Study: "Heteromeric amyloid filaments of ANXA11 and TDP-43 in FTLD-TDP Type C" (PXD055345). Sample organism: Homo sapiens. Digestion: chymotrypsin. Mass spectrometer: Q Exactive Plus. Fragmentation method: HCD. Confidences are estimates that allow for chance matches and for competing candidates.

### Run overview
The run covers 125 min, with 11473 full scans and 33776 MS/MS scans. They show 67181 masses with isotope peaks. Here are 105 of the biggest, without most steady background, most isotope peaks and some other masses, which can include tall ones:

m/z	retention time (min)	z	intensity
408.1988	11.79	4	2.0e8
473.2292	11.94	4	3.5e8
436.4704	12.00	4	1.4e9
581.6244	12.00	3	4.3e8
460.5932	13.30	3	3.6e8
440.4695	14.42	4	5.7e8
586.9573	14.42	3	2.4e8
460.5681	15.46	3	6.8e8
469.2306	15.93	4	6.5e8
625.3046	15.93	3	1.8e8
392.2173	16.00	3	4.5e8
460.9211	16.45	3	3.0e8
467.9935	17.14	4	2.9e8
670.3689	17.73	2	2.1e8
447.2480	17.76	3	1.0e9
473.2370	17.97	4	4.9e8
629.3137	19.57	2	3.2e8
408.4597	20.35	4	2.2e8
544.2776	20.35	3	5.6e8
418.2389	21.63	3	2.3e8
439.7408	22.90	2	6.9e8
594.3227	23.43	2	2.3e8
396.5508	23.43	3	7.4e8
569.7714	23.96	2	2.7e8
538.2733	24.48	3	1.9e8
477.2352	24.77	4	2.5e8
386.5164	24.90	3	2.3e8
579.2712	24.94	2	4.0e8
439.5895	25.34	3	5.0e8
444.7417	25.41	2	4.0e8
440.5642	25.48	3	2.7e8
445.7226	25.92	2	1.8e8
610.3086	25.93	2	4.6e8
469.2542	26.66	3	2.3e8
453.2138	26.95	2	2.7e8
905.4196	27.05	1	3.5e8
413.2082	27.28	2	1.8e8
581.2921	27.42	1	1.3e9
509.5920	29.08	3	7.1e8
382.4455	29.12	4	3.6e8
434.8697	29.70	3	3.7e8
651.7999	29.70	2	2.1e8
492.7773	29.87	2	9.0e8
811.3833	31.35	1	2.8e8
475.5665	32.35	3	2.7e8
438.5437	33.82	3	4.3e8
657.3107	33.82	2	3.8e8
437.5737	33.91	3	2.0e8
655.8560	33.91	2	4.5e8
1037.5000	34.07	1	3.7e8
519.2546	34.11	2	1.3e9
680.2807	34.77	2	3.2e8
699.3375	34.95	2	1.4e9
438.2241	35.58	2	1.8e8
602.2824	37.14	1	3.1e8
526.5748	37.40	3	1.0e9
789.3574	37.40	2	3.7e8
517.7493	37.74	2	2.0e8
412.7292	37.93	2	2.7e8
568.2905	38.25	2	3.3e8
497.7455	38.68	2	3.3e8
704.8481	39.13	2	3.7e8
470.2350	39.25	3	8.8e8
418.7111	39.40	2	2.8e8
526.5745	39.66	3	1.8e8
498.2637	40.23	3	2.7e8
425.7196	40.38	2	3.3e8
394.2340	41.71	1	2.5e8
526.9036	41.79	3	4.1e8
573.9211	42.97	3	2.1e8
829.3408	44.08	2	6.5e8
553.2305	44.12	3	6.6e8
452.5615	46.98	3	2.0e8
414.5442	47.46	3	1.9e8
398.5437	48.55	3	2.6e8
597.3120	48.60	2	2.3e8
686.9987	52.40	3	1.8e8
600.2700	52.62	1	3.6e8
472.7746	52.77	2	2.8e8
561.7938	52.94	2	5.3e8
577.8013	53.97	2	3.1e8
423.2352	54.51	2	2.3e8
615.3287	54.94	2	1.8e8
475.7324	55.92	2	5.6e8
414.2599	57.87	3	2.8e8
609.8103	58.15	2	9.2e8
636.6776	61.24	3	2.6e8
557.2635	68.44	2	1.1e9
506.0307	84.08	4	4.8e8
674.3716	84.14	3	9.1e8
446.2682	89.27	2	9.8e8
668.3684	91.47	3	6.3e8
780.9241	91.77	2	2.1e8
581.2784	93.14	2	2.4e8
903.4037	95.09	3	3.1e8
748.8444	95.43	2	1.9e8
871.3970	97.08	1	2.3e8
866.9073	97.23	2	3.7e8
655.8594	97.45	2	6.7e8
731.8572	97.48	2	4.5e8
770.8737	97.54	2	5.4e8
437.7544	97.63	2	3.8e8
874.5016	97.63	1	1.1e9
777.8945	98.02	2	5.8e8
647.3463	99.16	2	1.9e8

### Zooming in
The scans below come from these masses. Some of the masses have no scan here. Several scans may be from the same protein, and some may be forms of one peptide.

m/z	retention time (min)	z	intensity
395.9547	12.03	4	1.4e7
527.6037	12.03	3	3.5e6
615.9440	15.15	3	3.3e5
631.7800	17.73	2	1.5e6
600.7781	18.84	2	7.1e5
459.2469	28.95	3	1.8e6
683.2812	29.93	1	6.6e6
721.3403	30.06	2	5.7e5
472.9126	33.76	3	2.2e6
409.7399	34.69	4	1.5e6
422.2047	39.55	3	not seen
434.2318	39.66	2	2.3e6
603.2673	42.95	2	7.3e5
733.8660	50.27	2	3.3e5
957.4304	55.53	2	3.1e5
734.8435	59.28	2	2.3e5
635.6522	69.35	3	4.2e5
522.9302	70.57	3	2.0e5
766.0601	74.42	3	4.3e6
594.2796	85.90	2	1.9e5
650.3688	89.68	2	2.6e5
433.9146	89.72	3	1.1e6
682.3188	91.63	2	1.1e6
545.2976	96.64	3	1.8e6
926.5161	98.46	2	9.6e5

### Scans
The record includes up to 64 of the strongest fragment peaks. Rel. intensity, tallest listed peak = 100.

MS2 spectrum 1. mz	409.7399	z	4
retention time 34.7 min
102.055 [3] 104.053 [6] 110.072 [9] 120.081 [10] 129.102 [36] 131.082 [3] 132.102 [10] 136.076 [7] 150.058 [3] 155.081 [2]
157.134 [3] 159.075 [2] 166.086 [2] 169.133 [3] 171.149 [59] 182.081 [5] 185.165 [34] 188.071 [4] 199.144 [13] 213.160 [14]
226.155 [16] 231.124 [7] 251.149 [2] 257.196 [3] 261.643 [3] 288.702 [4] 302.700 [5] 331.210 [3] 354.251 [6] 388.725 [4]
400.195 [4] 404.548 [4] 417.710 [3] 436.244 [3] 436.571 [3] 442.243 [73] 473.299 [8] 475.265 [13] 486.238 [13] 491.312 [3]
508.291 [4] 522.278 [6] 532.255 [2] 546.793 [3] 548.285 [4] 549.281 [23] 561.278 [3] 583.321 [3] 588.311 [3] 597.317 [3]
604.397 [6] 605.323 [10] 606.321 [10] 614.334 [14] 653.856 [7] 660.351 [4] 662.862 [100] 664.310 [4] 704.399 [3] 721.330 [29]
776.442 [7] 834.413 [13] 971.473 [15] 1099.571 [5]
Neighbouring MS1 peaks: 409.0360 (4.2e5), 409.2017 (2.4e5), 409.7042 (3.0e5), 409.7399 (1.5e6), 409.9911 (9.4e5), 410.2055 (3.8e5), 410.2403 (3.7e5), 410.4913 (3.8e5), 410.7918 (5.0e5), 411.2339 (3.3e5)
Fragment assignments: 662.862 = y11^2, 442.243 = y11^3, 171.149 = VV-CO internal, 185.165 = a2, 721.330 = y6, 549.281 = y4, 226.155 = PK internal, 971.473 = y8, 213.160 = b2, 614.334 = y10^2, 199.144 = VV internal, 475.265 = y12^3, 834.413 = y7, 486.238 = y8^2, 132.102 = y1, 110.072 = immonium H, 653.856 = y11-H2O^2, 354.251 = PKK internal, 604.397 = PKKHI internal, 1099.571 = y9, 508.291 = y13^3, 664.310 = y5, 257.196 = KK internal, 491.312 = PKKH internal, 417.710 = y7^2, 251.149 = HI internal, 532.255 = y4-NH3
Candidates:
- LVVPKKHIGN[Deamidated]C[Carbamidomethyl]RTL - very strong, 99%

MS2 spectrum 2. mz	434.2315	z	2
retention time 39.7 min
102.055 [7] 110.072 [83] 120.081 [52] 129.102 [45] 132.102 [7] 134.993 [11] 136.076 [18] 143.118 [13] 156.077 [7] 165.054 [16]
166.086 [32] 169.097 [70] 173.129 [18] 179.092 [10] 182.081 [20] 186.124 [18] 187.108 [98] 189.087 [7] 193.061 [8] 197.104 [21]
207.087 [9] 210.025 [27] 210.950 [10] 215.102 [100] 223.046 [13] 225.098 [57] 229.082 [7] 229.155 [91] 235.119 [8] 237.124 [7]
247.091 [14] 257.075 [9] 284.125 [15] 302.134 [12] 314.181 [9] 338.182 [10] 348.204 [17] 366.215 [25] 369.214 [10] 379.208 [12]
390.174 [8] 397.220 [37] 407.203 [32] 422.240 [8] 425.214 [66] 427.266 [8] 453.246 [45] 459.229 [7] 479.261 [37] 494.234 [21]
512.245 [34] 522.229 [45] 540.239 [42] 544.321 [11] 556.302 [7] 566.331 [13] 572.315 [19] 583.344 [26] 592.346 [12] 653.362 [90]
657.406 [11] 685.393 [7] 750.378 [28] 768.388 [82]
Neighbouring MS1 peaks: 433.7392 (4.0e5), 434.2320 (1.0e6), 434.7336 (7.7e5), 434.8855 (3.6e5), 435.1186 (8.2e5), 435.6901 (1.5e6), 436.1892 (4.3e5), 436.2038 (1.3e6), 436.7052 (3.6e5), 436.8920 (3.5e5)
Fragment assignments: 215.102 = b2, 187.108 = a2, 229.155 = y2, 653.362 = y6, 110.072 = immonium H, 768.388 = y7, 425.214 = SISH internal, 225.098 = SH internal, 453.246 = y4, 750.378 = y7-H2O, 366.215 = y3, 197.104 = SH-CO internal, 348.204 = y3-H2O, 284.125 = b3-H2O, 566.331 = y5, 302.134 = b3, 338.182 = ISH internal, 207.087 = SH-H2O internal, 235.119 = HP internal, 132.102 = y1
Candidates:
- VDSISHPL - very strong, 99%

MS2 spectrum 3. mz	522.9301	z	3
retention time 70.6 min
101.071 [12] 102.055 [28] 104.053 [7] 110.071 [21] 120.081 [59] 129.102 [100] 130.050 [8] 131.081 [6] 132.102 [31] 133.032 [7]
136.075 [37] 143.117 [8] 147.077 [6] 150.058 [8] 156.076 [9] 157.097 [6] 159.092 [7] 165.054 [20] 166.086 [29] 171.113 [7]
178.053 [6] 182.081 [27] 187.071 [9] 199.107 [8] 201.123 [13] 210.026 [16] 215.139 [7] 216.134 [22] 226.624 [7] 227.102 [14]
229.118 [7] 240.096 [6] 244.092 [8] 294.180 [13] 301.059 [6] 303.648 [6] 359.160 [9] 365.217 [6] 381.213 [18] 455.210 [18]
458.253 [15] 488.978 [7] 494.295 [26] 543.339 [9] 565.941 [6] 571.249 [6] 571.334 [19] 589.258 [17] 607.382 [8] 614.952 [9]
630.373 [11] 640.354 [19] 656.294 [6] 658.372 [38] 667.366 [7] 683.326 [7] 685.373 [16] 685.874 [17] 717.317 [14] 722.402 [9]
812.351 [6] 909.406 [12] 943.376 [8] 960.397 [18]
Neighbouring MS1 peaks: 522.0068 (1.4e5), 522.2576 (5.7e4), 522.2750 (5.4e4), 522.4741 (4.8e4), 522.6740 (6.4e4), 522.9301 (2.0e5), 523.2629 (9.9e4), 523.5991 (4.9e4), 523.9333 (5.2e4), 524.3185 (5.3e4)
Fragment assignments: 120.081 = immonium F, 166.086 = y1, 102.055 = immonium E, 494.295 = y4, 381.213 = y3, 960.397 = b8, 589.258 = b5, 717.317 = b6, 294.180 = y2, 101.071 = immonium Q, 359.160 = b6^2, 722.402 = y6, 943.376 = b8-NH3, 607.382 = y5, 147.077 = a2, 571.249 = b5-H2O
Candidates:
- SSREEQQDILSKF - very strong, 99%

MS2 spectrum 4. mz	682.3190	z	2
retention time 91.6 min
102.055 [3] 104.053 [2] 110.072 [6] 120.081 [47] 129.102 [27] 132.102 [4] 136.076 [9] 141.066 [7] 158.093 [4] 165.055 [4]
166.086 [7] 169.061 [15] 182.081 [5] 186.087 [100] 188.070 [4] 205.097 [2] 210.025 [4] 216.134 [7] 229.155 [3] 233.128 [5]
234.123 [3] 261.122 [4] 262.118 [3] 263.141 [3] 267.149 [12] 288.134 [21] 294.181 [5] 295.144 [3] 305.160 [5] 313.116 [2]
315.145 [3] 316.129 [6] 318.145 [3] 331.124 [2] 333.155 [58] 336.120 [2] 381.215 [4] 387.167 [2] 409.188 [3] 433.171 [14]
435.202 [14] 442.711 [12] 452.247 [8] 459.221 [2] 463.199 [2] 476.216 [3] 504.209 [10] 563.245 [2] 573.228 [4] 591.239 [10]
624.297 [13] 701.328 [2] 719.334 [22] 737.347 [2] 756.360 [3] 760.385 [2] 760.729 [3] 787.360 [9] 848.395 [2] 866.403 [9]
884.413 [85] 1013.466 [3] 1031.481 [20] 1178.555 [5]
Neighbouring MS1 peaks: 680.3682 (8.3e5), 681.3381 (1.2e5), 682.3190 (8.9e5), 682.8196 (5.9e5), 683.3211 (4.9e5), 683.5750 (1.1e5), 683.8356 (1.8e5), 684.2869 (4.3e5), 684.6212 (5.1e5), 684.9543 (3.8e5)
Fragment assignments: 186.087 = b2, 884.413 = y8, 333.155 = b3, 120.081 = immonium F, 1031.481 = y9, 169.061 = b2-NH3, 433.171 = PYGD internal, 624.297 = y6, 442.711 = y8^2, 267.149 = FF-CO internal, 591.239 = PYGDAS internal, 504.209 = PYGDA internal, 866.403 = y8-H2O, 787.360 = y7, 136.076 = immonium Y, 452.247 = y4, 216.134 = SK internal, 166.086 = y1, 316.129 = b3-NH3, 1178.555 = y10, 305.160 = a3, 294.181 = y2, 233.128 = PY-CO internal, 261.122 = PY internal, 381.215 = y3, 158.093 = a2, 295.144 = FF internal, 409.188 = NFF internal, 318.145 = PYG internal, 1013.466 = y9-H2O, 234.123 = NF-CO internal, 262.118 = NF internal, 315.145 = b3-H2O, 463.199 = b4-NH3, 331.124 = GDAS internal, 336.120 = YGD internal
Candidates:
- ANFFPYGDASKF - very strong, 99%

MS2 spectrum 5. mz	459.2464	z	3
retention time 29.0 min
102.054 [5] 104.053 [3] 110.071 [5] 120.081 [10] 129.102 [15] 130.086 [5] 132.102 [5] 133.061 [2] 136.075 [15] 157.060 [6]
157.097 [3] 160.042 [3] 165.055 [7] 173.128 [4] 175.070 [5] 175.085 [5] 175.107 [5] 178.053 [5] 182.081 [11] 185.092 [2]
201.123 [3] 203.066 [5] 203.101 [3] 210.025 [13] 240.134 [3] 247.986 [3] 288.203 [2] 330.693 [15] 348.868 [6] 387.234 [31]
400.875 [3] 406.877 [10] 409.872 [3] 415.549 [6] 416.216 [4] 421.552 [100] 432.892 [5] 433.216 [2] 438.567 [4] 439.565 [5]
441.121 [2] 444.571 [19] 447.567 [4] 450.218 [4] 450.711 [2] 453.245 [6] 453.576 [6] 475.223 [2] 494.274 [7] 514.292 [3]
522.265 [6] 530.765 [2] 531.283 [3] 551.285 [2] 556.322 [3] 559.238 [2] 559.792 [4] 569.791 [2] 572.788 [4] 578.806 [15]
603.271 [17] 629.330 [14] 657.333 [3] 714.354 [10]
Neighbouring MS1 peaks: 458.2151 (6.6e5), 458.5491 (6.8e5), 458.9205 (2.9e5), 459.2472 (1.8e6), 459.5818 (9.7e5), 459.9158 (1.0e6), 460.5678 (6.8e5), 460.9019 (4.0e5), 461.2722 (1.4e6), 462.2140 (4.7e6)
Fragment assignments: 387.234 = y6^2, 603.271 = b5, 578.806 = y9-NH3^2, 629.330 = y10-NH3^2, 453.576 = precursor-NH3^3, 348.868 = y8^3, 453.245 = precursor-H2O^3, 102.054 = immonium E, 132.102 = y1, 175.107 = a2, 556.322 = y4-NH3, 203.101 = b2, 288.203 = y2, 185.092 = b2-H2O
Candidates:
- TTERDSLRERL - moderate, 80%

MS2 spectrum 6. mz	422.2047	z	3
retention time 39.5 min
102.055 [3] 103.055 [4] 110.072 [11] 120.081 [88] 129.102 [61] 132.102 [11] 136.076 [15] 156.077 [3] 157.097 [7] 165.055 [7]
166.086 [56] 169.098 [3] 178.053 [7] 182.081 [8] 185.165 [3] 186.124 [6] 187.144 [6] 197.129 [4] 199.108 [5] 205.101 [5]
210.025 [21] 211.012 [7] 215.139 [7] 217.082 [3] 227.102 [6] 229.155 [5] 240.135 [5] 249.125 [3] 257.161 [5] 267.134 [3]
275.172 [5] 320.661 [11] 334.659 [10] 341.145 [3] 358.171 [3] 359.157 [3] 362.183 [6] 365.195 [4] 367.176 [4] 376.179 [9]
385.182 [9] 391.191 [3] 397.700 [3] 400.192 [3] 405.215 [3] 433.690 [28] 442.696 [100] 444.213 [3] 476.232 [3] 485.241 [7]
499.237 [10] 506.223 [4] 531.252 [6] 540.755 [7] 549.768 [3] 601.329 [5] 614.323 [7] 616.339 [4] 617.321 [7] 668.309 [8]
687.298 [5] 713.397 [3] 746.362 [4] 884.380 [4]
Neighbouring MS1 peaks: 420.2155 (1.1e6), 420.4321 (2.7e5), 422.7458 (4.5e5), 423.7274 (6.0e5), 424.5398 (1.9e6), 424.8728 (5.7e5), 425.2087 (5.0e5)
Fragment assignments: 442.696 = b8^2, 120.081 = immonium F, 166.086 = y1, 433.690 = b8-H2O^2, 110.072 = immonium H, 334.659 = b6^2, 499.237 = b9^2, 376.179 = b7-H2O^2, 385.182 = b7^2, 668.309 = b6, 215.139 = LT internal, 540.755 = b10-H2O^2, 187.144 = LT-CO internal, 531.252 = b5, 884.380 = b8, 367.176 = y6^2, 197.129 = LT-H2O internal, 267.134 = y2, 358.171 = y6-H2O^2, 102.055 = immonium E, 217.082 = SE internal, 444.213 = b4, 549.768 = b10^2, 249.125 = y2-H2O
Candidates:
- ARSESHTDLTF at M+1 - very strong, 99%

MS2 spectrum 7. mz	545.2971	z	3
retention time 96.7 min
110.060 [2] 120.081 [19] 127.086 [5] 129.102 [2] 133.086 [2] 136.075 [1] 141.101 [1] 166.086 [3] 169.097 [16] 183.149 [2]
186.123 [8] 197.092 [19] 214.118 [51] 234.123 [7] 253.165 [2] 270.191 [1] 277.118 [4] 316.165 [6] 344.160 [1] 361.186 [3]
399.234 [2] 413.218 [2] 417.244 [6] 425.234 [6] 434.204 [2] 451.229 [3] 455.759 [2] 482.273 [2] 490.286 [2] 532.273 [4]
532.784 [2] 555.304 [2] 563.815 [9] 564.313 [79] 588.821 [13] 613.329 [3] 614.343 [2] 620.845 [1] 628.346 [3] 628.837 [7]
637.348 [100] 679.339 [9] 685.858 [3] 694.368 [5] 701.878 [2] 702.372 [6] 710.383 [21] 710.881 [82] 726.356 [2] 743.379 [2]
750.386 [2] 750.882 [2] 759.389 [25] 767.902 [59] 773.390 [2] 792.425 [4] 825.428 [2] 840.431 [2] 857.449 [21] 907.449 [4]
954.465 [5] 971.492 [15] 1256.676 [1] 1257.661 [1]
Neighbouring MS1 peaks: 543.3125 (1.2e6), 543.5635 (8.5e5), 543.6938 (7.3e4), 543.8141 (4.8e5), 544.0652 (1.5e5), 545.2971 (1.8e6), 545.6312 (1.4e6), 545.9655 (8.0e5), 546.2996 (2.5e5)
Fragment assignments: 637.348 = y10^2, 710.881 = y11^2, 564.313 = y4, 767.902 = y12^2, 214.118 = b2, 759.389 = y12-NH3^2, 710.383 = PLRDLD internal, 120.081 = immonium F, 197.092 = b2-NH3, 588.821 = y9^2, 679.339 = y5, 186.123 = a2, 628.837 = y10-NH3^2, 425.234 = y10^3, 702.372 = y11-NH3^2, 792.425 = y6, 907.449 = y7, 277.118 = y2-H2O, 628.346 = y10-H2O^2, 451.229 = y3, 166.086 = y1, 361.186 = b3, 482.273 = PLRD internal, 701.878 = y11-H2O^2, 825.428 = b7-NH3, 413.218 = b7-NH3^2, 434.204 = y3-NH3, 399.234 = LRE internal, 270.191 = LR internal, 344.160 = b3-NH3
Candidates:
- VNFPLRDLDLREF - very strong, 99%

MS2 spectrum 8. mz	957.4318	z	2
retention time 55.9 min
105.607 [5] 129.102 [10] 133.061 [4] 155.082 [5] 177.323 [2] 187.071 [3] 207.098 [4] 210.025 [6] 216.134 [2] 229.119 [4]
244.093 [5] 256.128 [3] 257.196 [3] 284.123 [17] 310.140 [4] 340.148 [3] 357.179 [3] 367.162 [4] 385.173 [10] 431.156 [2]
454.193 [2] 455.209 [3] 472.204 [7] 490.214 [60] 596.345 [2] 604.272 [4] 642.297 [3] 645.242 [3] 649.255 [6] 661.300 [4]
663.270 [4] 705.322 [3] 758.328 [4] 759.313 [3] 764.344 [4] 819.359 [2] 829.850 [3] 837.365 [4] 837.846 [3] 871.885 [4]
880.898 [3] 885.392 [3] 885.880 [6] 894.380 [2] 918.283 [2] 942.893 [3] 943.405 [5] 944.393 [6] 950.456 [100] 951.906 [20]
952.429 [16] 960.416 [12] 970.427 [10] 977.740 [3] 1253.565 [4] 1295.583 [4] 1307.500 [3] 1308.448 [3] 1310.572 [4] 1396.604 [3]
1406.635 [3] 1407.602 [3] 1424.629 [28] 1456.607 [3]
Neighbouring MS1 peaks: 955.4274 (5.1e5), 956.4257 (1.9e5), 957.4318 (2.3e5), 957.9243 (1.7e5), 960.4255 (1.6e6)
Fragment assignments: 490.214 = y5, 1424.629 = b13, 284.123 = EPG internal, 952.429 = b9-H2O, 970.427 = b9, 385.173 = PGET internal, 472.204 = y5-H2O, 367.162 = GPPD internal, 604.272 = b5, 1253.565 = y12, 310.140 = PPD internal, 1310.572 = y13, 661.300 = b6, 207.098 = y2, 1295.583 = b12, 1407.602 = b13-NH3, 1406.635 = b13-H2O, 216.134 = b2
Candidates:
- SKEC[Carbamidomethyl]VGPPDPDLEPGETS - strong, 90%

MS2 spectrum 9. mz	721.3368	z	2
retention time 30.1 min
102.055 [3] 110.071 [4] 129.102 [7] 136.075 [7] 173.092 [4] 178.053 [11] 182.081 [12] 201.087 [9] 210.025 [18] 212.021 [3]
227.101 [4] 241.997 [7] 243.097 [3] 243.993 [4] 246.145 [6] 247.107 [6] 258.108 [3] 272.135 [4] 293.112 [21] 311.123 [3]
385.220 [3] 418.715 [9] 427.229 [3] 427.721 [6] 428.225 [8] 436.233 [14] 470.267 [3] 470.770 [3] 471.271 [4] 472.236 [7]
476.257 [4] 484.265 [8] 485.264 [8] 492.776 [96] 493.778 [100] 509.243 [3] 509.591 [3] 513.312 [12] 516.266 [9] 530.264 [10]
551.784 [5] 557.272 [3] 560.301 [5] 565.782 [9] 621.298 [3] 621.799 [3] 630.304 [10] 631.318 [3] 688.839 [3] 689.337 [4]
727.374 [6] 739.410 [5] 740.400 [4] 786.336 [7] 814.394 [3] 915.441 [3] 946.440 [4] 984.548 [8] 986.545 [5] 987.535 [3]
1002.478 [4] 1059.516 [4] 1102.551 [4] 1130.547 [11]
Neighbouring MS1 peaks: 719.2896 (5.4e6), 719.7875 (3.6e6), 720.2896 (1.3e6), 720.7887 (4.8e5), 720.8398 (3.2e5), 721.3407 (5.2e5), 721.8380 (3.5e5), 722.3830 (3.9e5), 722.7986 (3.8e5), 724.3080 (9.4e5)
Fragment assignments: 293.112 = y2-H2O, 182.081 = y1, 1130.547 = b11, 630.304 = b12^2, 565.782 = b11^2, 129.102 = a2, 136.075 = immonium Y, 727.374 = b7, 1002.478 = b10, 1102.551 = a11, 915.441 = b9, 557.272 = b5, 311.123 = y2, 814.394 = b8, 102.055 = immonium E, 621.799 = b12-H2O^2+i, 621.298 = b12-H2O^2
Candidates:
- VGDERVASTSQEY at M+1 - very strong, 99%

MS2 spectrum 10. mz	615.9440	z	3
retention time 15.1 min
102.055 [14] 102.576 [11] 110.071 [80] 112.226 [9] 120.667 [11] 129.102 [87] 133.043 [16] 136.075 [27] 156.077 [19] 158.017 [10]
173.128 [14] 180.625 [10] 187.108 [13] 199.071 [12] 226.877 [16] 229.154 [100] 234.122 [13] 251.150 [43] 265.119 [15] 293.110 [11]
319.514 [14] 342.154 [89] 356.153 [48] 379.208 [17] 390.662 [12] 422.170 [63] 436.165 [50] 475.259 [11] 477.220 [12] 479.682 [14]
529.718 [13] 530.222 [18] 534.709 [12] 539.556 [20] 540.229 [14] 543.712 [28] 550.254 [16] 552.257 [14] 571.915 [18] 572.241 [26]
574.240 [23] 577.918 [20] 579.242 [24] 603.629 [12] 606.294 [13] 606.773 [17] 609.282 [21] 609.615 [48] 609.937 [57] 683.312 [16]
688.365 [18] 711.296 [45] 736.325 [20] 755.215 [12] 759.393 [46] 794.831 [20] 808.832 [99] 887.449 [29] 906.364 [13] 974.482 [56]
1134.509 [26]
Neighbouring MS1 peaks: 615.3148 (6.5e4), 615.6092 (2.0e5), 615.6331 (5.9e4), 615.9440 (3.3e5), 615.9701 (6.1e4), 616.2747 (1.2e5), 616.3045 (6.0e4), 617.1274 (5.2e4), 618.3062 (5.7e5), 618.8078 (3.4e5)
Fragment assignments: 229.154 = y2, 808.832 = b14^2, 110.071 = immonium H, 609.937 = precursor-NH3^3, 974.482 = y9, 436.165 = b7^2, 609.615 = precursor-H2O^3, 356.153 = b6^2, 759.393 = y7, 711.296 = b6, 887.449 = y8, 543.712 = b9^2, 1134.509 = y10, 579.242 = b10^2, 574.240 = b5, 688.365 = y6, 133.043 = immonium C(cam), 102.055 = immonium E, 479.682 = b8^2, 534.709 = b9-H2O^2
Candidates:
- ARC[Carbamidomethyl]EGHC[Carbamidomethyl]SQASRSEPL at M+1 - strong, 90%

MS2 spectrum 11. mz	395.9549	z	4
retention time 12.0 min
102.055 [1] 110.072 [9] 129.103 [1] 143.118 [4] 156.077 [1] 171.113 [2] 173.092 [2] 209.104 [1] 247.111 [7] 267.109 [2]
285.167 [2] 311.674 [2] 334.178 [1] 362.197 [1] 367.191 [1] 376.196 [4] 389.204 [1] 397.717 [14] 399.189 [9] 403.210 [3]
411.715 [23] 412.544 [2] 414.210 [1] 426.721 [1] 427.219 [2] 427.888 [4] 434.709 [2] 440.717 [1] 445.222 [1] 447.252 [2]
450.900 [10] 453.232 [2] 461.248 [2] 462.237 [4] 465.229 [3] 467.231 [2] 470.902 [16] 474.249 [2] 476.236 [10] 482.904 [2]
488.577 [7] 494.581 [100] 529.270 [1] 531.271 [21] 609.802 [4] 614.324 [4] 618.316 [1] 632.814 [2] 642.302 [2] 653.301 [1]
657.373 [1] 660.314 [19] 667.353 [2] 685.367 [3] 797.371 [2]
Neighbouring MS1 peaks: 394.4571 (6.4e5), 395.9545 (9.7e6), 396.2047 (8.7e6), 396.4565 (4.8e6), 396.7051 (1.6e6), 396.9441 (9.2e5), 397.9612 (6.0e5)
Fragment assignments: 494.581 = y13^3, 531.271 = y5, 660.314 = y6, 470.902 = y12^3, 110.072 = immonium H, 399.189 = y7^2, 247.111 = y2, 427.888 = y11^3, 143.118 = a2, 403.210 = y3, 171.113 = b2, 474.249 = y4, 797.371 = y7, 642.302 = y6-H2O, 632.814 = y11-NH3^2, 434.709 = y8^2, 285.167 = GAR internal, 461.248 = b8^2, 267.109 = HE internal, 414.210 = EGAR internal, 209.104 = AH internal, 102.055 = immonium E
Candidates:
- VAEREKAHEGARPM - very strong, 99%

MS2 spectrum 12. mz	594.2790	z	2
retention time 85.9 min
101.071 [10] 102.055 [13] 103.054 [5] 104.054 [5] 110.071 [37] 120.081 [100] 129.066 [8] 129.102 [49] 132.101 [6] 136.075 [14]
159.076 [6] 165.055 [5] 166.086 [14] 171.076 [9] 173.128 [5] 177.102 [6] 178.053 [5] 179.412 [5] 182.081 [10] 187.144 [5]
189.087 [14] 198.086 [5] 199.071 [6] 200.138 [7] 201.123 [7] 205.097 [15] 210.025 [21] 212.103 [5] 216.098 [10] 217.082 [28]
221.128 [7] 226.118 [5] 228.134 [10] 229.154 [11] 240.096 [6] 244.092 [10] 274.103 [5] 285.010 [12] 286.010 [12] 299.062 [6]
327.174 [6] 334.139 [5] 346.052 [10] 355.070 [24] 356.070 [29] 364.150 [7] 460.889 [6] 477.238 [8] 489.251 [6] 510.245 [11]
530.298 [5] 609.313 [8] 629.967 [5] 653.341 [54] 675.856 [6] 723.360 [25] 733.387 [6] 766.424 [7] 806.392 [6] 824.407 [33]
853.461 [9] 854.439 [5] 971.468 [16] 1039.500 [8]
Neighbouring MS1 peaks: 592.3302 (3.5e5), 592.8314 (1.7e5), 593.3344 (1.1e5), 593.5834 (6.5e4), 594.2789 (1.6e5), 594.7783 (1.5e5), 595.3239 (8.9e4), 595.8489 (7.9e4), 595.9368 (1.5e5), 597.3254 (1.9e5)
Fragment assignments: 120.081 = immonium F, 824.407 = y7, 217.082 = b2, 723.360 = y6, 971.468 = y8, 205.097 = y2-H2O, 189.087 = a2, 166.086 = y1, 510.245 = y4, 609.313 = y5, 477.238 = y8-H2O^2, 364.150 = b3, 199.071 = b2-H2O, 806.392 = y7-H2O, 104.054 = immonium M
Candidates:
- TDFTNVRMGF - very strong, 99%

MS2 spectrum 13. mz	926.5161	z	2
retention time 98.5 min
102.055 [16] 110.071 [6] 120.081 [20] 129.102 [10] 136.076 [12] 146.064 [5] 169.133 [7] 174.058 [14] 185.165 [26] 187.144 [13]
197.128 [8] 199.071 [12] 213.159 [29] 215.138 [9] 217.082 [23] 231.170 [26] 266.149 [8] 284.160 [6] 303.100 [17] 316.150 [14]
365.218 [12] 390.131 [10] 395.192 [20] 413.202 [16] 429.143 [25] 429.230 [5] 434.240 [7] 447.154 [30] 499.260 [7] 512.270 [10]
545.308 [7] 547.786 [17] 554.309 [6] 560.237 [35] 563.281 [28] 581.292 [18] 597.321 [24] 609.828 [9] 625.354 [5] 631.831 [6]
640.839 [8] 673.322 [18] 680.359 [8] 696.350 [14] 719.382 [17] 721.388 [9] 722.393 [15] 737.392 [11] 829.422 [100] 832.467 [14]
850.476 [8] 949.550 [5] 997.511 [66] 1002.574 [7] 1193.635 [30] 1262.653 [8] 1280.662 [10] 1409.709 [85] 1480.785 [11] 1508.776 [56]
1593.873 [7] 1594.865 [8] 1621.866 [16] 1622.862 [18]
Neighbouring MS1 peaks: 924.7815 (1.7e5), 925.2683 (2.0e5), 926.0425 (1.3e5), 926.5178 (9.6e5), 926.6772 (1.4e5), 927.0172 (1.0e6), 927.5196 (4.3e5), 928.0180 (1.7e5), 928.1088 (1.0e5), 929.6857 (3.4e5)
Fragment assignments: 829.422 = b7, 1409.709 = b13, 997.511 = b9, 1508.776 = b14, 560.237 = b5, 1193.635 = b11, 447.154 = b4, 213.159 = y2-H2O, 231.170 = y2, 429.143 = b4-H2O, 597.321 = b11^2, 217.082 = ES internal, 581.292 = PAPVSE internal, 673.322 = b6, 1622.862 = b15+i, 547.786 = b10^2, 303.100 = b2, 413.202 = PVSE internal, 102.055 = immonium E, 1621.866 = b15, 696.350 = b13-H2O^2, 316.150 = VSE internal, 174.058 = b1, 365.218 = PAPV internal, 199.071 = ES-H2O internal, 1480.785 = a14, 390.131 = b3, 1280.662 = b12, 512.270 = PVSEV internal, 1594.865 = a15+i, 197.128 = PV internal, 1262.653 = b12-H2O, 266.149 = PAP internal, 640.839 = b12^2, 499.260 = b9^2, 1593.873 = a15, 169.133 = PV-CO internal, 631.831 = b12-H2O^2, 284.160 = PVS internal, 146.064 = a1, 625.354 = PVSEVI internal
Candidates:
- [Acetyl]-MESGLLRPAPVSEVIVL - very strong, 99%

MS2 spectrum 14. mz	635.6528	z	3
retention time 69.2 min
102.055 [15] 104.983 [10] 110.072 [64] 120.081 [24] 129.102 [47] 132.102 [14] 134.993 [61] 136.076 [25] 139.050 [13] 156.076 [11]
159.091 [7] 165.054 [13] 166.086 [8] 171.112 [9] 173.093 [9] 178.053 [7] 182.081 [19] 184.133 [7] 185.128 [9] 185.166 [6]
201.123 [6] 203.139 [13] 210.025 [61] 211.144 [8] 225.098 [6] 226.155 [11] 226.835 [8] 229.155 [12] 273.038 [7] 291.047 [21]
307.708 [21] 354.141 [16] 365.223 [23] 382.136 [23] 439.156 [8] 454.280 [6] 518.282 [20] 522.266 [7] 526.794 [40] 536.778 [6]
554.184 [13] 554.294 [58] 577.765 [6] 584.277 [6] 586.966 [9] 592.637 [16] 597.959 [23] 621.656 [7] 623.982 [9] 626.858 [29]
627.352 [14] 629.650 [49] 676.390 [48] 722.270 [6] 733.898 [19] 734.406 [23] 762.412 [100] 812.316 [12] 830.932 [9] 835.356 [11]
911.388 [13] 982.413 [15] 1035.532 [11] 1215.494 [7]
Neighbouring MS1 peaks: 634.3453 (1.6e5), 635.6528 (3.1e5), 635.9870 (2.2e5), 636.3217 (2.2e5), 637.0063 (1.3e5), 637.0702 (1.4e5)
Fragment assignments: 762.412 = y14^2, 110.072 = immonium H, 554.294 = y15^3, 629.650 = precursor-H2O^3, 676.390 = y12^2, 526.794 = y9^2, 626.858 = y11^2, 365.223 = y6^2, 734.406 = y13^2+i, 382.136 = b3, 307.708 = y5^2, 518.282 = y9-NH3^2, 733.898 = y13^2, 354.141 = a3, 592.637 = y16^3, 102.055 = a1, 132.102 = y1, 554.184 = b5, 203.139 = y2, 835.356 = b8-H2O, 830.932 = y15^2, 185.128 = y2-H2O, 211.144 = LP internal, 439.156 = b4, 722.270 = b7-H2O, 201.123 = SL internal
Candidates:
- [Acetyl]-SDHGDVSLPPEDRVRAL - very strong, 99%

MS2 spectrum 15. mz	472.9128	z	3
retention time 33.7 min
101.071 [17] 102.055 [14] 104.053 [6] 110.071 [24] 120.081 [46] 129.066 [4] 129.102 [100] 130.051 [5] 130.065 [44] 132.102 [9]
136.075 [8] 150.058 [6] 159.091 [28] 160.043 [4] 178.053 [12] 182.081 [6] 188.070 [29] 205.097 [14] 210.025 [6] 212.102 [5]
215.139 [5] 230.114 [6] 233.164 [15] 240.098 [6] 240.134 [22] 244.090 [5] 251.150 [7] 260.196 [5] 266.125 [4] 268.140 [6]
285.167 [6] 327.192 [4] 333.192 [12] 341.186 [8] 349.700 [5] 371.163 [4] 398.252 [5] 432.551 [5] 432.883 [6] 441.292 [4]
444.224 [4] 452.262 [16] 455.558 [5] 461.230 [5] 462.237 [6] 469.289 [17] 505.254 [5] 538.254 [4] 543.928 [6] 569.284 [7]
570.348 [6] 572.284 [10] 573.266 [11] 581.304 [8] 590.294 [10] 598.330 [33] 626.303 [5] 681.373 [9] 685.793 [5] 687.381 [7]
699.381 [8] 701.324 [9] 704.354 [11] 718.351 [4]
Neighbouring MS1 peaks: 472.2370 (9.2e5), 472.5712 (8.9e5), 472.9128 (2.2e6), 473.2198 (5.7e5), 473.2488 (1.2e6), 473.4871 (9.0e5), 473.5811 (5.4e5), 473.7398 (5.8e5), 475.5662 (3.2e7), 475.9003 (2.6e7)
Fragment assignments: 598.330 = b5, 159.091 = immonium W, 469.289 = b4, 101.071 = a1, 452.262 = b4-NH3, 102.055 = immonium E, 205.097 = y1, 333.192 = y2, 573.266 = y4-NH3, 590.294 = y4, 572.284 = y4-H2O, 681.373 = b6-H2O, 701.324 = y5-NH3, 341.186 = b6-H2O^2, 699.381 = b6, 581.304 = b5-NH3, 462.237 = y3, 268.140 = b2-NH3, 285.167 = b2, 398.252 = b3, 444.224 = y3-H2O, 441.292 = a4, 718.351 = y5
Candidates:
- QRLAETQQEKW - very strong, 99%

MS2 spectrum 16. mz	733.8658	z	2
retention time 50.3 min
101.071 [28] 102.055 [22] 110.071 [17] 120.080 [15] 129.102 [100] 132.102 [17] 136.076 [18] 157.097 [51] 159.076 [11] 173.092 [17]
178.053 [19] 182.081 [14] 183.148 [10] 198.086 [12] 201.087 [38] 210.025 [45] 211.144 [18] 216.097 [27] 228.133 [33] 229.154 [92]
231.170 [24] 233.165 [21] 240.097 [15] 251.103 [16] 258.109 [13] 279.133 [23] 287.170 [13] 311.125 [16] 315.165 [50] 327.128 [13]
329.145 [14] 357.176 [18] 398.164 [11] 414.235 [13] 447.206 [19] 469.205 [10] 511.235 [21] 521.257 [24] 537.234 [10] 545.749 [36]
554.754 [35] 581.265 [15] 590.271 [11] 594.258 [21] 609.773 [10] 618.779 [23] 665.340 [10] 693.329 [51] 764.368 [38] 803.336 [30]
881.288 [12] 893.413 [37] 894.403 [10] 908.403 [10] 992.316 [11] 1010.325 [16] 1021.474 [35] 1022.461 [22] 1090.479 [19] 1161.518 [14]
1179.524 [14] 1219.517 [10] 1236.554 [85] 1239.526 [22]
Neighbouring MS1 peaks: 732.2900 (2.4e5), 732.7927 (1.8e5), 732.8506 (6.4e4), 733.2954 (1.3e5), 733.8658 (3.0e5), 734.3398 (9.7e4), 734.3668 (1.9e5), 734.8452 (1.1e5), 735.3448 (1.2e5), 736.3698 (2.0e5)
Fragment assignments: 129.102 = a2, 1236.554 = b13, 157.097 = b2, 693.329 = b7, 315.165 = SAGV internal, 201.087 = AE internal, 764.368 = b8, 893.413 = b9, 545.749 = b11-H2O^2, 554.754 = b11^2, 1021.474 = b10, 228.133 = QV internal, 101.071 = immonium Q, 216.097 = QS internal, 231.170 = y2, 618.779 = b13^2, 102.055 = immonium E, 511.235 = b10^2, 594.258 = b6, 1090.479 = b11-H2O, 447.206 = b9^2, 173.092 = AE-CO internal, 132.102 = y1, 110.071 = immonium H, 581.265 = b12-H2O^2, 240.097 = EQ-H2O internal, 1161.518 = b12-H2O, 329.145 = AEQ internal, 1179.524 = b12, 258.109 = EQ internal, 198.086 = QS-H2O internal, 590.271 = b12^2, 159.076 = SA internal, 1219.517 = b13-NH3, 609.773 = b13-H2O^2
Candidates:
- GVDHGQVAEQSAGVL - very strong, 99%

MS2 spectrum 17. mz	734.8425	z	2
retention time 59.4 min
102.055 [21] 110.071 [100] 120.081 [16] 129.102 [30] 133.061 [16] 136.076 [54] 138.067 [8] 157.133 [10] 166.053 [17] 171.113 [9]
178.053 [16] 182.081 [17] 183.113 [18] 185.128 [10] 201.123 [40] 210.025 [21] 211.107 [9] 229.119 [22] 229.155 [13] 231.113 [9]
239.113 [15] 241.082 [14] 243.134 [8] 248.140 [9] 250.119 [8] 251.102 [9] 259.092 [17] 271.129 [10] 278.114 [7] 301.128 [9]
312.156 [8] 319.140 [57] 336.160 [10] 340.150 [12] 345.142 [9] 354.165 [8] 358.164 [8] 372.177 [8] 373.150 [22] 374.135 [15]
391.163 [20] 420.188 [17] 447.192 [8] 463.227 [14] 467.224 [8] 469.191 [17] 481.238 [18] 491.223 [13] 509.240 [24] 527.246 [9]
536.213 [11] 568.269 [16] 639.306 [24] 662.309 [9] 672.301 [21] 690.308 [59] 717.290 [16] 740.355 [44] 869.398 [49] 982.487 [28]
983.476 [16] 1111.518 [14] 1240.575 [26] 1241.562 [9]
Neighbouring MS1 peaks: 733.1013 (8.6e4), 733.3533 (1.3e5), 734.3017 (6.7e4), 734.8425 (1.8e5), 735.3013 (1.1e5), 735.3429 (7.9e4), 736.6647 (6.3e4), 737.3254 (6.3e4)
Fragment assignments: 136.076 = immonium Y, 869.398 = y7, 740.355 = y6, 201.123 = a2, 982.487 = y8, 1240.575 = y10, 639.306 = y5, 229.119 = b2, 102.055 = a1, 469.191 = b4-H2O, 182.081 = y1, 568.269 = y4, 1111.518 = y9, 340.150 = b3-H2O, 211.107 = b2-H2O, 467.224 = y3, 354.165 = EEL-H2O internal, 358.164 = b3, 372.177 = EEL internal
Candidates:
- EVEELETATERY - very strong, 99%

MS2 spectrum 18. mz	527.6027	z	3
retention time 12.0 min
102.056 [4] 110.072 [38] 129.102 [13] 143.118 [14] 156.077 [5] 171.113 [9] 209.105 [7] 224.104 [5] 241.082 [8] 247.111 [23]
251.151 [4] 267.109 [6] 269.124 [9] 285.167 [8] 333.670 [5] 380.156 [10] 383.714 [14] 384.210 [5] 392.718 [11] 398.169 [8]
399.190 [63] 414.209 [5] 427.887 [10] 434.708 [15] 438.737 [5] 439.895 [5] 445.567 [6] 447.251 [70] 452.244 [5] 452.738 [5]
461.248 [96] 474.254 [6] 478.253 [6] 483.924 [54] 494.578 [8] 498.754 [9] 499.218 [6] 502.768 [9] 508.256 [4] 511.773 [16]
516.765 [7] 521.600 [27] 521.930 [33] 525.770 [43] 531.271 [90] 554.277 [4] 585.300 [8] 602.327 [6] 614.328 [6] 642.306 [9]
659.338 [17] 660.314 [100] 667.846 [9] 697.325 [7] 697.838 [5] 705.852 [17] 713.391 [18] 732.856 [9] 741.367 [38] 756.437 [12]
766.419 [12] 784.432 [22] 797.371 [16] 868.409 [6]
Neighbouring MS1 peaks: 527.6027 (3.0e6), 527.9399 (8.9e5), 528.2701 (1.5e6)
Same neutral mass as scan 11, at another charge and at about the same time. The peaks in common include scan 11's y4, y5, y6, y7, y7^2, y8^2, y11^3 and y13^3.
Fragment assignments: 660.314 = y6, 461.248 = b8^2, 531.271 = y5, 399.190 = y7^2, 525.770 = b9^2, 110.072 = immonium H, 741.367 = y13^2, 521.930 = precursor-NH3^3, 521.600 = precursor-H2O^3, 247.111 = y2, 784.432 = b7, 713.391 = b6, 659.338 = b12-NH3^2, 705.852 = y12^2, 797.371 = y7, 434.708 = y8^2, 143.118 = a2, 383.714 = b7-H2O^2, 766.419 = b7-H2O, 756.437 = a7, 392.718 = b7^2, 427.887 = y11^3, 171.113 = b2, 642.306 = y6-H2O, 732.856 = y13-NH3^2, 667.846 = b12^2, 498.754 = y9^2, 285.167 = GAR internal, 494.578 = y13^3, 585.300 = b5, 209.105 = AH internal, 516.765 = b9-H2O^2, 868.409 = y8, 267.109 = HE internal, 474.254 = y4, 384.210 = b7-NH3^2, 414.209 = EGAR internal, 452.244 = b8-H2O^2, 452.738 = b8-NH3^2, 102.056 = immonium E, 554.277 = b10^2
Candidates:
- VAEREKAHEGARPM - very strong, 99%

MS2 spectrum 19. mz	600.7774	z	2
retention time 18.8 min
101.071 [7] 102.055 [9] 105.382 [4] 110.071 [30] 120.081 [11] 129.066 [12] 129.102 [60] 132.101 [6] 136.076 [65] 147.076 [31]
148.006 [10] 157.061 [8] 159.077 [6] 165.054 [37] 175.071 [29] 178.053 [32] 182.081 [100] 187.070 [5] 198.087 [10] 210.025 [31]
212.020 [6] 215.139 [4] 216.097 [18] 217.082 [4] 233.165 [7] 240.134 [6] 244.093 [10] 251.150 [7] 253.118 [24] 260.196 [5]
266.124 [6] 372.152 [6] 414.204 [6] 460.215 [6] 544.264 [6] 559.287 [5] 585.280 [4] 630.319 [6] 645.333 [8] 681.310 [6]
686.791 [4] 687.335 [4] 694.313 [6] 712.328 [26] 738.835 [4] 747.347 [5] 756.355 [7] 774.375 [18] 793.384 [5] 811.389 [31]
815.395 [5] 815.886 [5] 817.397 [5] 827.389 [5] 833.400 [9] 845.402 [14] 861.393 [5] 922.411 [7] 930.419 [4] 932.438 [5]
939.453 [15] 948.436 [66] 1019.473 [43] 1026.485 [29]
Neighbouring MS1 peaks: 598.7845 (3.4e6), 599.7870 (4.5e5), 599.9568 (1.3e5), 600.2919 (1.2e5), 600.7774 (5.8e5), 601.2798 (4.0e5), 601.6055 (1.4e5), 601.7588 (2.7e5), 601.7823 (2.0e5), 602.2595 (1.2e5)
Fragment assignments: 182.081 = y1, 948.436 = b9, 136.076 = immonium Y, 1019.473 = b10, 147.076 = a2, 811.389 = y7, 1026.485 = y9, 175.071 = b2, 712.328 = y6, 253.118 = y2, 216.097 = SQ internal, 939.453 = y8, 244.093 = b3-H2O, 198.087 = SQ-H2O internal, 833.400 = b8, 645.333 = b6, 157.061 = b2-H2O, 101.071 = immonium Q, 694.313 = y6-H2O, 460.215 = RTSD internal, 372.152 = b4-H2O, 159.077 = DA-CO internal, 793.384 = y7-H2O, 815.395 = b8-H2O, 187.070 = DA internal, 930.419 = b9-H2O
Candidates:
- SSSQVRTSDAY - very strong, 99%

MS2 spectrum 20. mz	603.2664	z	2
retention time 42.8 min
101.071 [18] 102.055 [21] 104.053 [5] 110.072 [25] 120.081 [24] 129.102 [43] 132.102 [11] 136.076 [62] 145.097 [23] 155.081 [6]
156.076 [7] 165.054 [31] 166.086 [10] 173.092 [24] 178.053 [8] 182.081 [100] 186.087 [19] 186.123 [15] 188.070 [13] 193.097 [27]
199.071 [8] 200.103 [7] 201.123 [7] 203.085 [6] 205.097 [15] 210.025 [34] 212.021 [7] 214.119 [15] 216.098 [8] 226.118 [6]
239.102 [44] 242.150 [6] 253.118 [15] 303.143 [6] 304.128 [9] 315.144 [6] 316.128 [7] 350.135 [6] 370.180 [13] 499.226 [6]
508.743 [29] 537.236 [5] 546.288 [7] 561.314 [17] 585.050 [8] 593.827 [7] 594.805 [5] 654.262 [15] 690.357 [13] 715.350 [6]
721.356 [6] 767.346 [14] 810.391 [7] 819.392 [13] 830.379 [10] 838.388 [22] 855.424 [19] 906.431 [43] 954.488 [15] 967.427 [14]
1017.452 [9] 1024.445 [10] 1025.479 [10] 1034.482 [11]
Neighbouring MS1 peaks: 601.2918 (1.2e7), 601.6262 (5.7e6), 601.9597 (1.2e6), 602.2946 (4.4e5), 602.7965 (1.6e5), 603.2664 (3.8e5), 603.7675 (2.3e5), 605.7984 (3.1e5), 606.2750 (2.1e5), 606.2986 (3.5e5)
Fragment assignments: 182.081 = y1, 136.076 = immonium Y, 239.102 = y2, 110.072 = immonium H, 838.388 = b7, 102.055 = immonium E, 101.071 = immonium Q, 654.262 = b5, 967.427 = b8, 767.346 = b6, 1024.445 = b9, 810.391 = a7, 350.135 = y3-H2O, 242.150 = b2
Candidates:
- LQDHC[Carbamidomethyl]LAEGY - very strong, 99%

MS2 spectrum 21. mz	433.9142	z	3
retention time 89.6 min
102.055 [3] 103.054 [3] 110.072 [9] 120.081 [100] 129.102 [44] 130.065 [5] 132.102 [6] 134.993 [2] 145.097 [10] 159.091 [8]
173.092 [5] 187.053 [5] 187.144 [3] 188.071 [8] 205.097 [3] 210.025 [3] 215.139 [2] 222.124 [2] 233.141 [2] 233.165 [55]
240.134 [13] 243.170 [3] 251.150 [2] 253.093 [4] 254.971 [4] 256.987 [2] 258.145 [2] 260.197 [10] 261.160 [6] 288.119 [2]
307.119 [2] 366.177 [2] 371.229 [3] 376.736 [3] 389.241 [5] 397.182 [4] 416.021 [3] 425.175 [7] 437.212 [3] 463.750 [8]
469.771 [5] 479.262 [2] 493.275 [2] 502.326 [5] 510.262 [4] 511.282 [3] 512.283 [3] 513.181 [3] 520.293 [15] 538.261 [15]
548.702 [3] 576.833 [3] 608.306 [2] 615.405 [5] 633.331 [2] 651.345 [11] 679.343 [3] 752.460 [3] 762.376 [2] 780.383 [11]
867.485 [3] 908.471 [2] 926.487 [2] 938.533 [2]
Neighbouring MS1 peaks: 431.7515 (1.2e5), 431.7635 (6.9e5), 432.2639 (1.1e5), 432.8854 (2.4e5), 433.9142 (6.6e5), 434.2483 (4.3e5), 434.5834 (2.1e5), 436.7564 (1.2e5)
Fragment assignments: 120.081 = immonium F, 233.165 = a2, 520.293 = y9^2, 240.134 = EK-H2O internal, 260.197 = y2, 145.097 = TA-CO internal, 110.072 = immonium H, 425.175 = TADH internal, 132.102 = y1, 261.160 = b2, 615.405 = y5, 502.326 = y4, 389.241 = y3, 173.092 = TA internal, 469.771 = y8^2, 253.093 = DH internal, 867.485 = y7, 187.144 = IT-CO internal, 437.212 = ADHL internal, 576.833 = y10^2, 371.229 = y3-H2O, 376.736 = y6^2, 752.460 = y6, 102.055 = immonium E, 511.282 = y9-H2O^2, 243.170 = y2-NH3, 258.145 = EK internal, 366.177 = DHL internal, 215.139 = IT internal, 288.119 = TAD internal, 251.150 = HL internal, 938.533 = y8, 479.262 = DHLI internal, 493.275 = HLIE internal
Candidates:
- FITADHLIEKL - very strong, 99%

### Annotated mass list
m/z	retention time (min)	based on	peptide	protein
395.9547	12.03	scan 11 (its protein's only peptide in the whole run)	VAEREKAHEGARPM	CORO1B (rests on one peptide)
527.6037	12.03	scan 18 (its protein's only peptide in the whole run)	VAEREKAHEGARPM	CORO1B (rests on one peptide)
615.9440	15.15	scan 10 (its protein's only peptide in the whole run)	ARC[Carbamidomethyl]EGHC[Carbamidomethyl]SQASRSEPL at M+1	NDP (rests on one peptide)
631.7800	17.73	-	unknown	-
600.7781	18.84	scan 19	SSSQVRTSDAY	USP2
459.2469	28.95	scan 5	TTERDSLRERL (uncertain)	TSGA10, if the peptide is right
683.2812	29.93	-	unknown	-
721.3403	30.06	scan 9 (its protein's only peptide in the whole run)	VGDERVASTSQEY at M+1	GAK (rests on one peptide)
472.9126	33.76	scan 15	QRLAETQQEKW	GRIPAP1
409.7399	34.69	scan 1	LVVPKKHIGN[Deamidated]C[Carbamidomethyl]RTL	HINT3
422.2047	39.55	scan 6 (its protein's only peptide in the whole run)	ARSESHTDLTF at M+1	NKRF (rests on one peptide)
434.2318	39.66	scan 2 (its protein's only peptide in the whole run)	VDSISHPL	NDP (rests on one peptide)
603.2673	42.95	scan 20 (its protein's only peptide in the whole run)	LQDHC[Carbamidomethyl]LAEGY	NKRF (rests on one peptide)
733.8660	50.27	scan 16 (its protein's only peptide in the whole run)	GVDHGQVAEQSAGVL	MLYCD (rests on one peptide)
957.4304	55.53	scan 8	SKEC[Carbamidomethyl]VGPPDPDLEPGETS	GRIPAP1
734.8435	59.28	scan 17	EVEELETATERY	RNF31
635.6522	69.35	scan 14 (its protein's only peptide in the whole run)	[Acetyl]-SDHGDVSLPPEDRVRAL	STAMBP (rests on one peptide)
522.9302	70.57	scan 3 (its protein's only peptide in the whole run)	SSREEQQDILSKF	GAK (rests on one peptide)
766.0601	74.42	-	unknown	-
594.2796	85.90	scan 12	TDFTNVRMGF	HINT3
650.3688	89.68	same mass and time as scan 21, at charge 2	FITADHLIEKL	HINT3
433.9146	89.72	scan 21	FITADHLIEKL	HINT3
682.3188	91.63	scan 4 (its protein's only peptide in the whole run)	ANFFPYGDASKF	HPCA (or a close relative) (rests on one peptide)
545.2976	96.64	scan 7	VNFPLRDLDLREF	USP2
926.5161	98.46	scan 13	[Acetyl]-MESGLLRPAPVSEVIVL	S1PR5

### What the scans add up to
- Scans 1, 12 and 21: 3 peptides of Adenosine 5'-monophosphoramidase HINT3 (HINT3, Q9NQE9). These scans cover residues 86-99, 124-133 and 170-180 of its 182 residues.
- Scans 2 and 10: 2 peptides of Norrin (NDP, Q00604). These scans cover residues 45-52 and 63-78 of its 133 residues.
- Scans 3 and 9: 2 peptides of Cyclin-G-associated kinase (GAK, O14976). These scans cover residues 603-615 and 737-749 of its 1311 residues.
- Scans 6 and 20: 2 peptides of NF-kappa-B-repressing factor (NKRF, O15226). These scans cover residues 382-391 and 614-624 of its 690 residues.
- Scans 7 and 19: 2 peptides of Ubiquitin carboxyl-terminal hydrolase 2 (USP2, O75604). These scans cover residues 519-531 and 582-592 of its 605 residues.
- Scans 8 and 15: 2 peptides of GRIP1-associated protein 1 (GRIPAP1, Q4V328). These scans cover residues 713-723 and 824-841 of its 841 residues.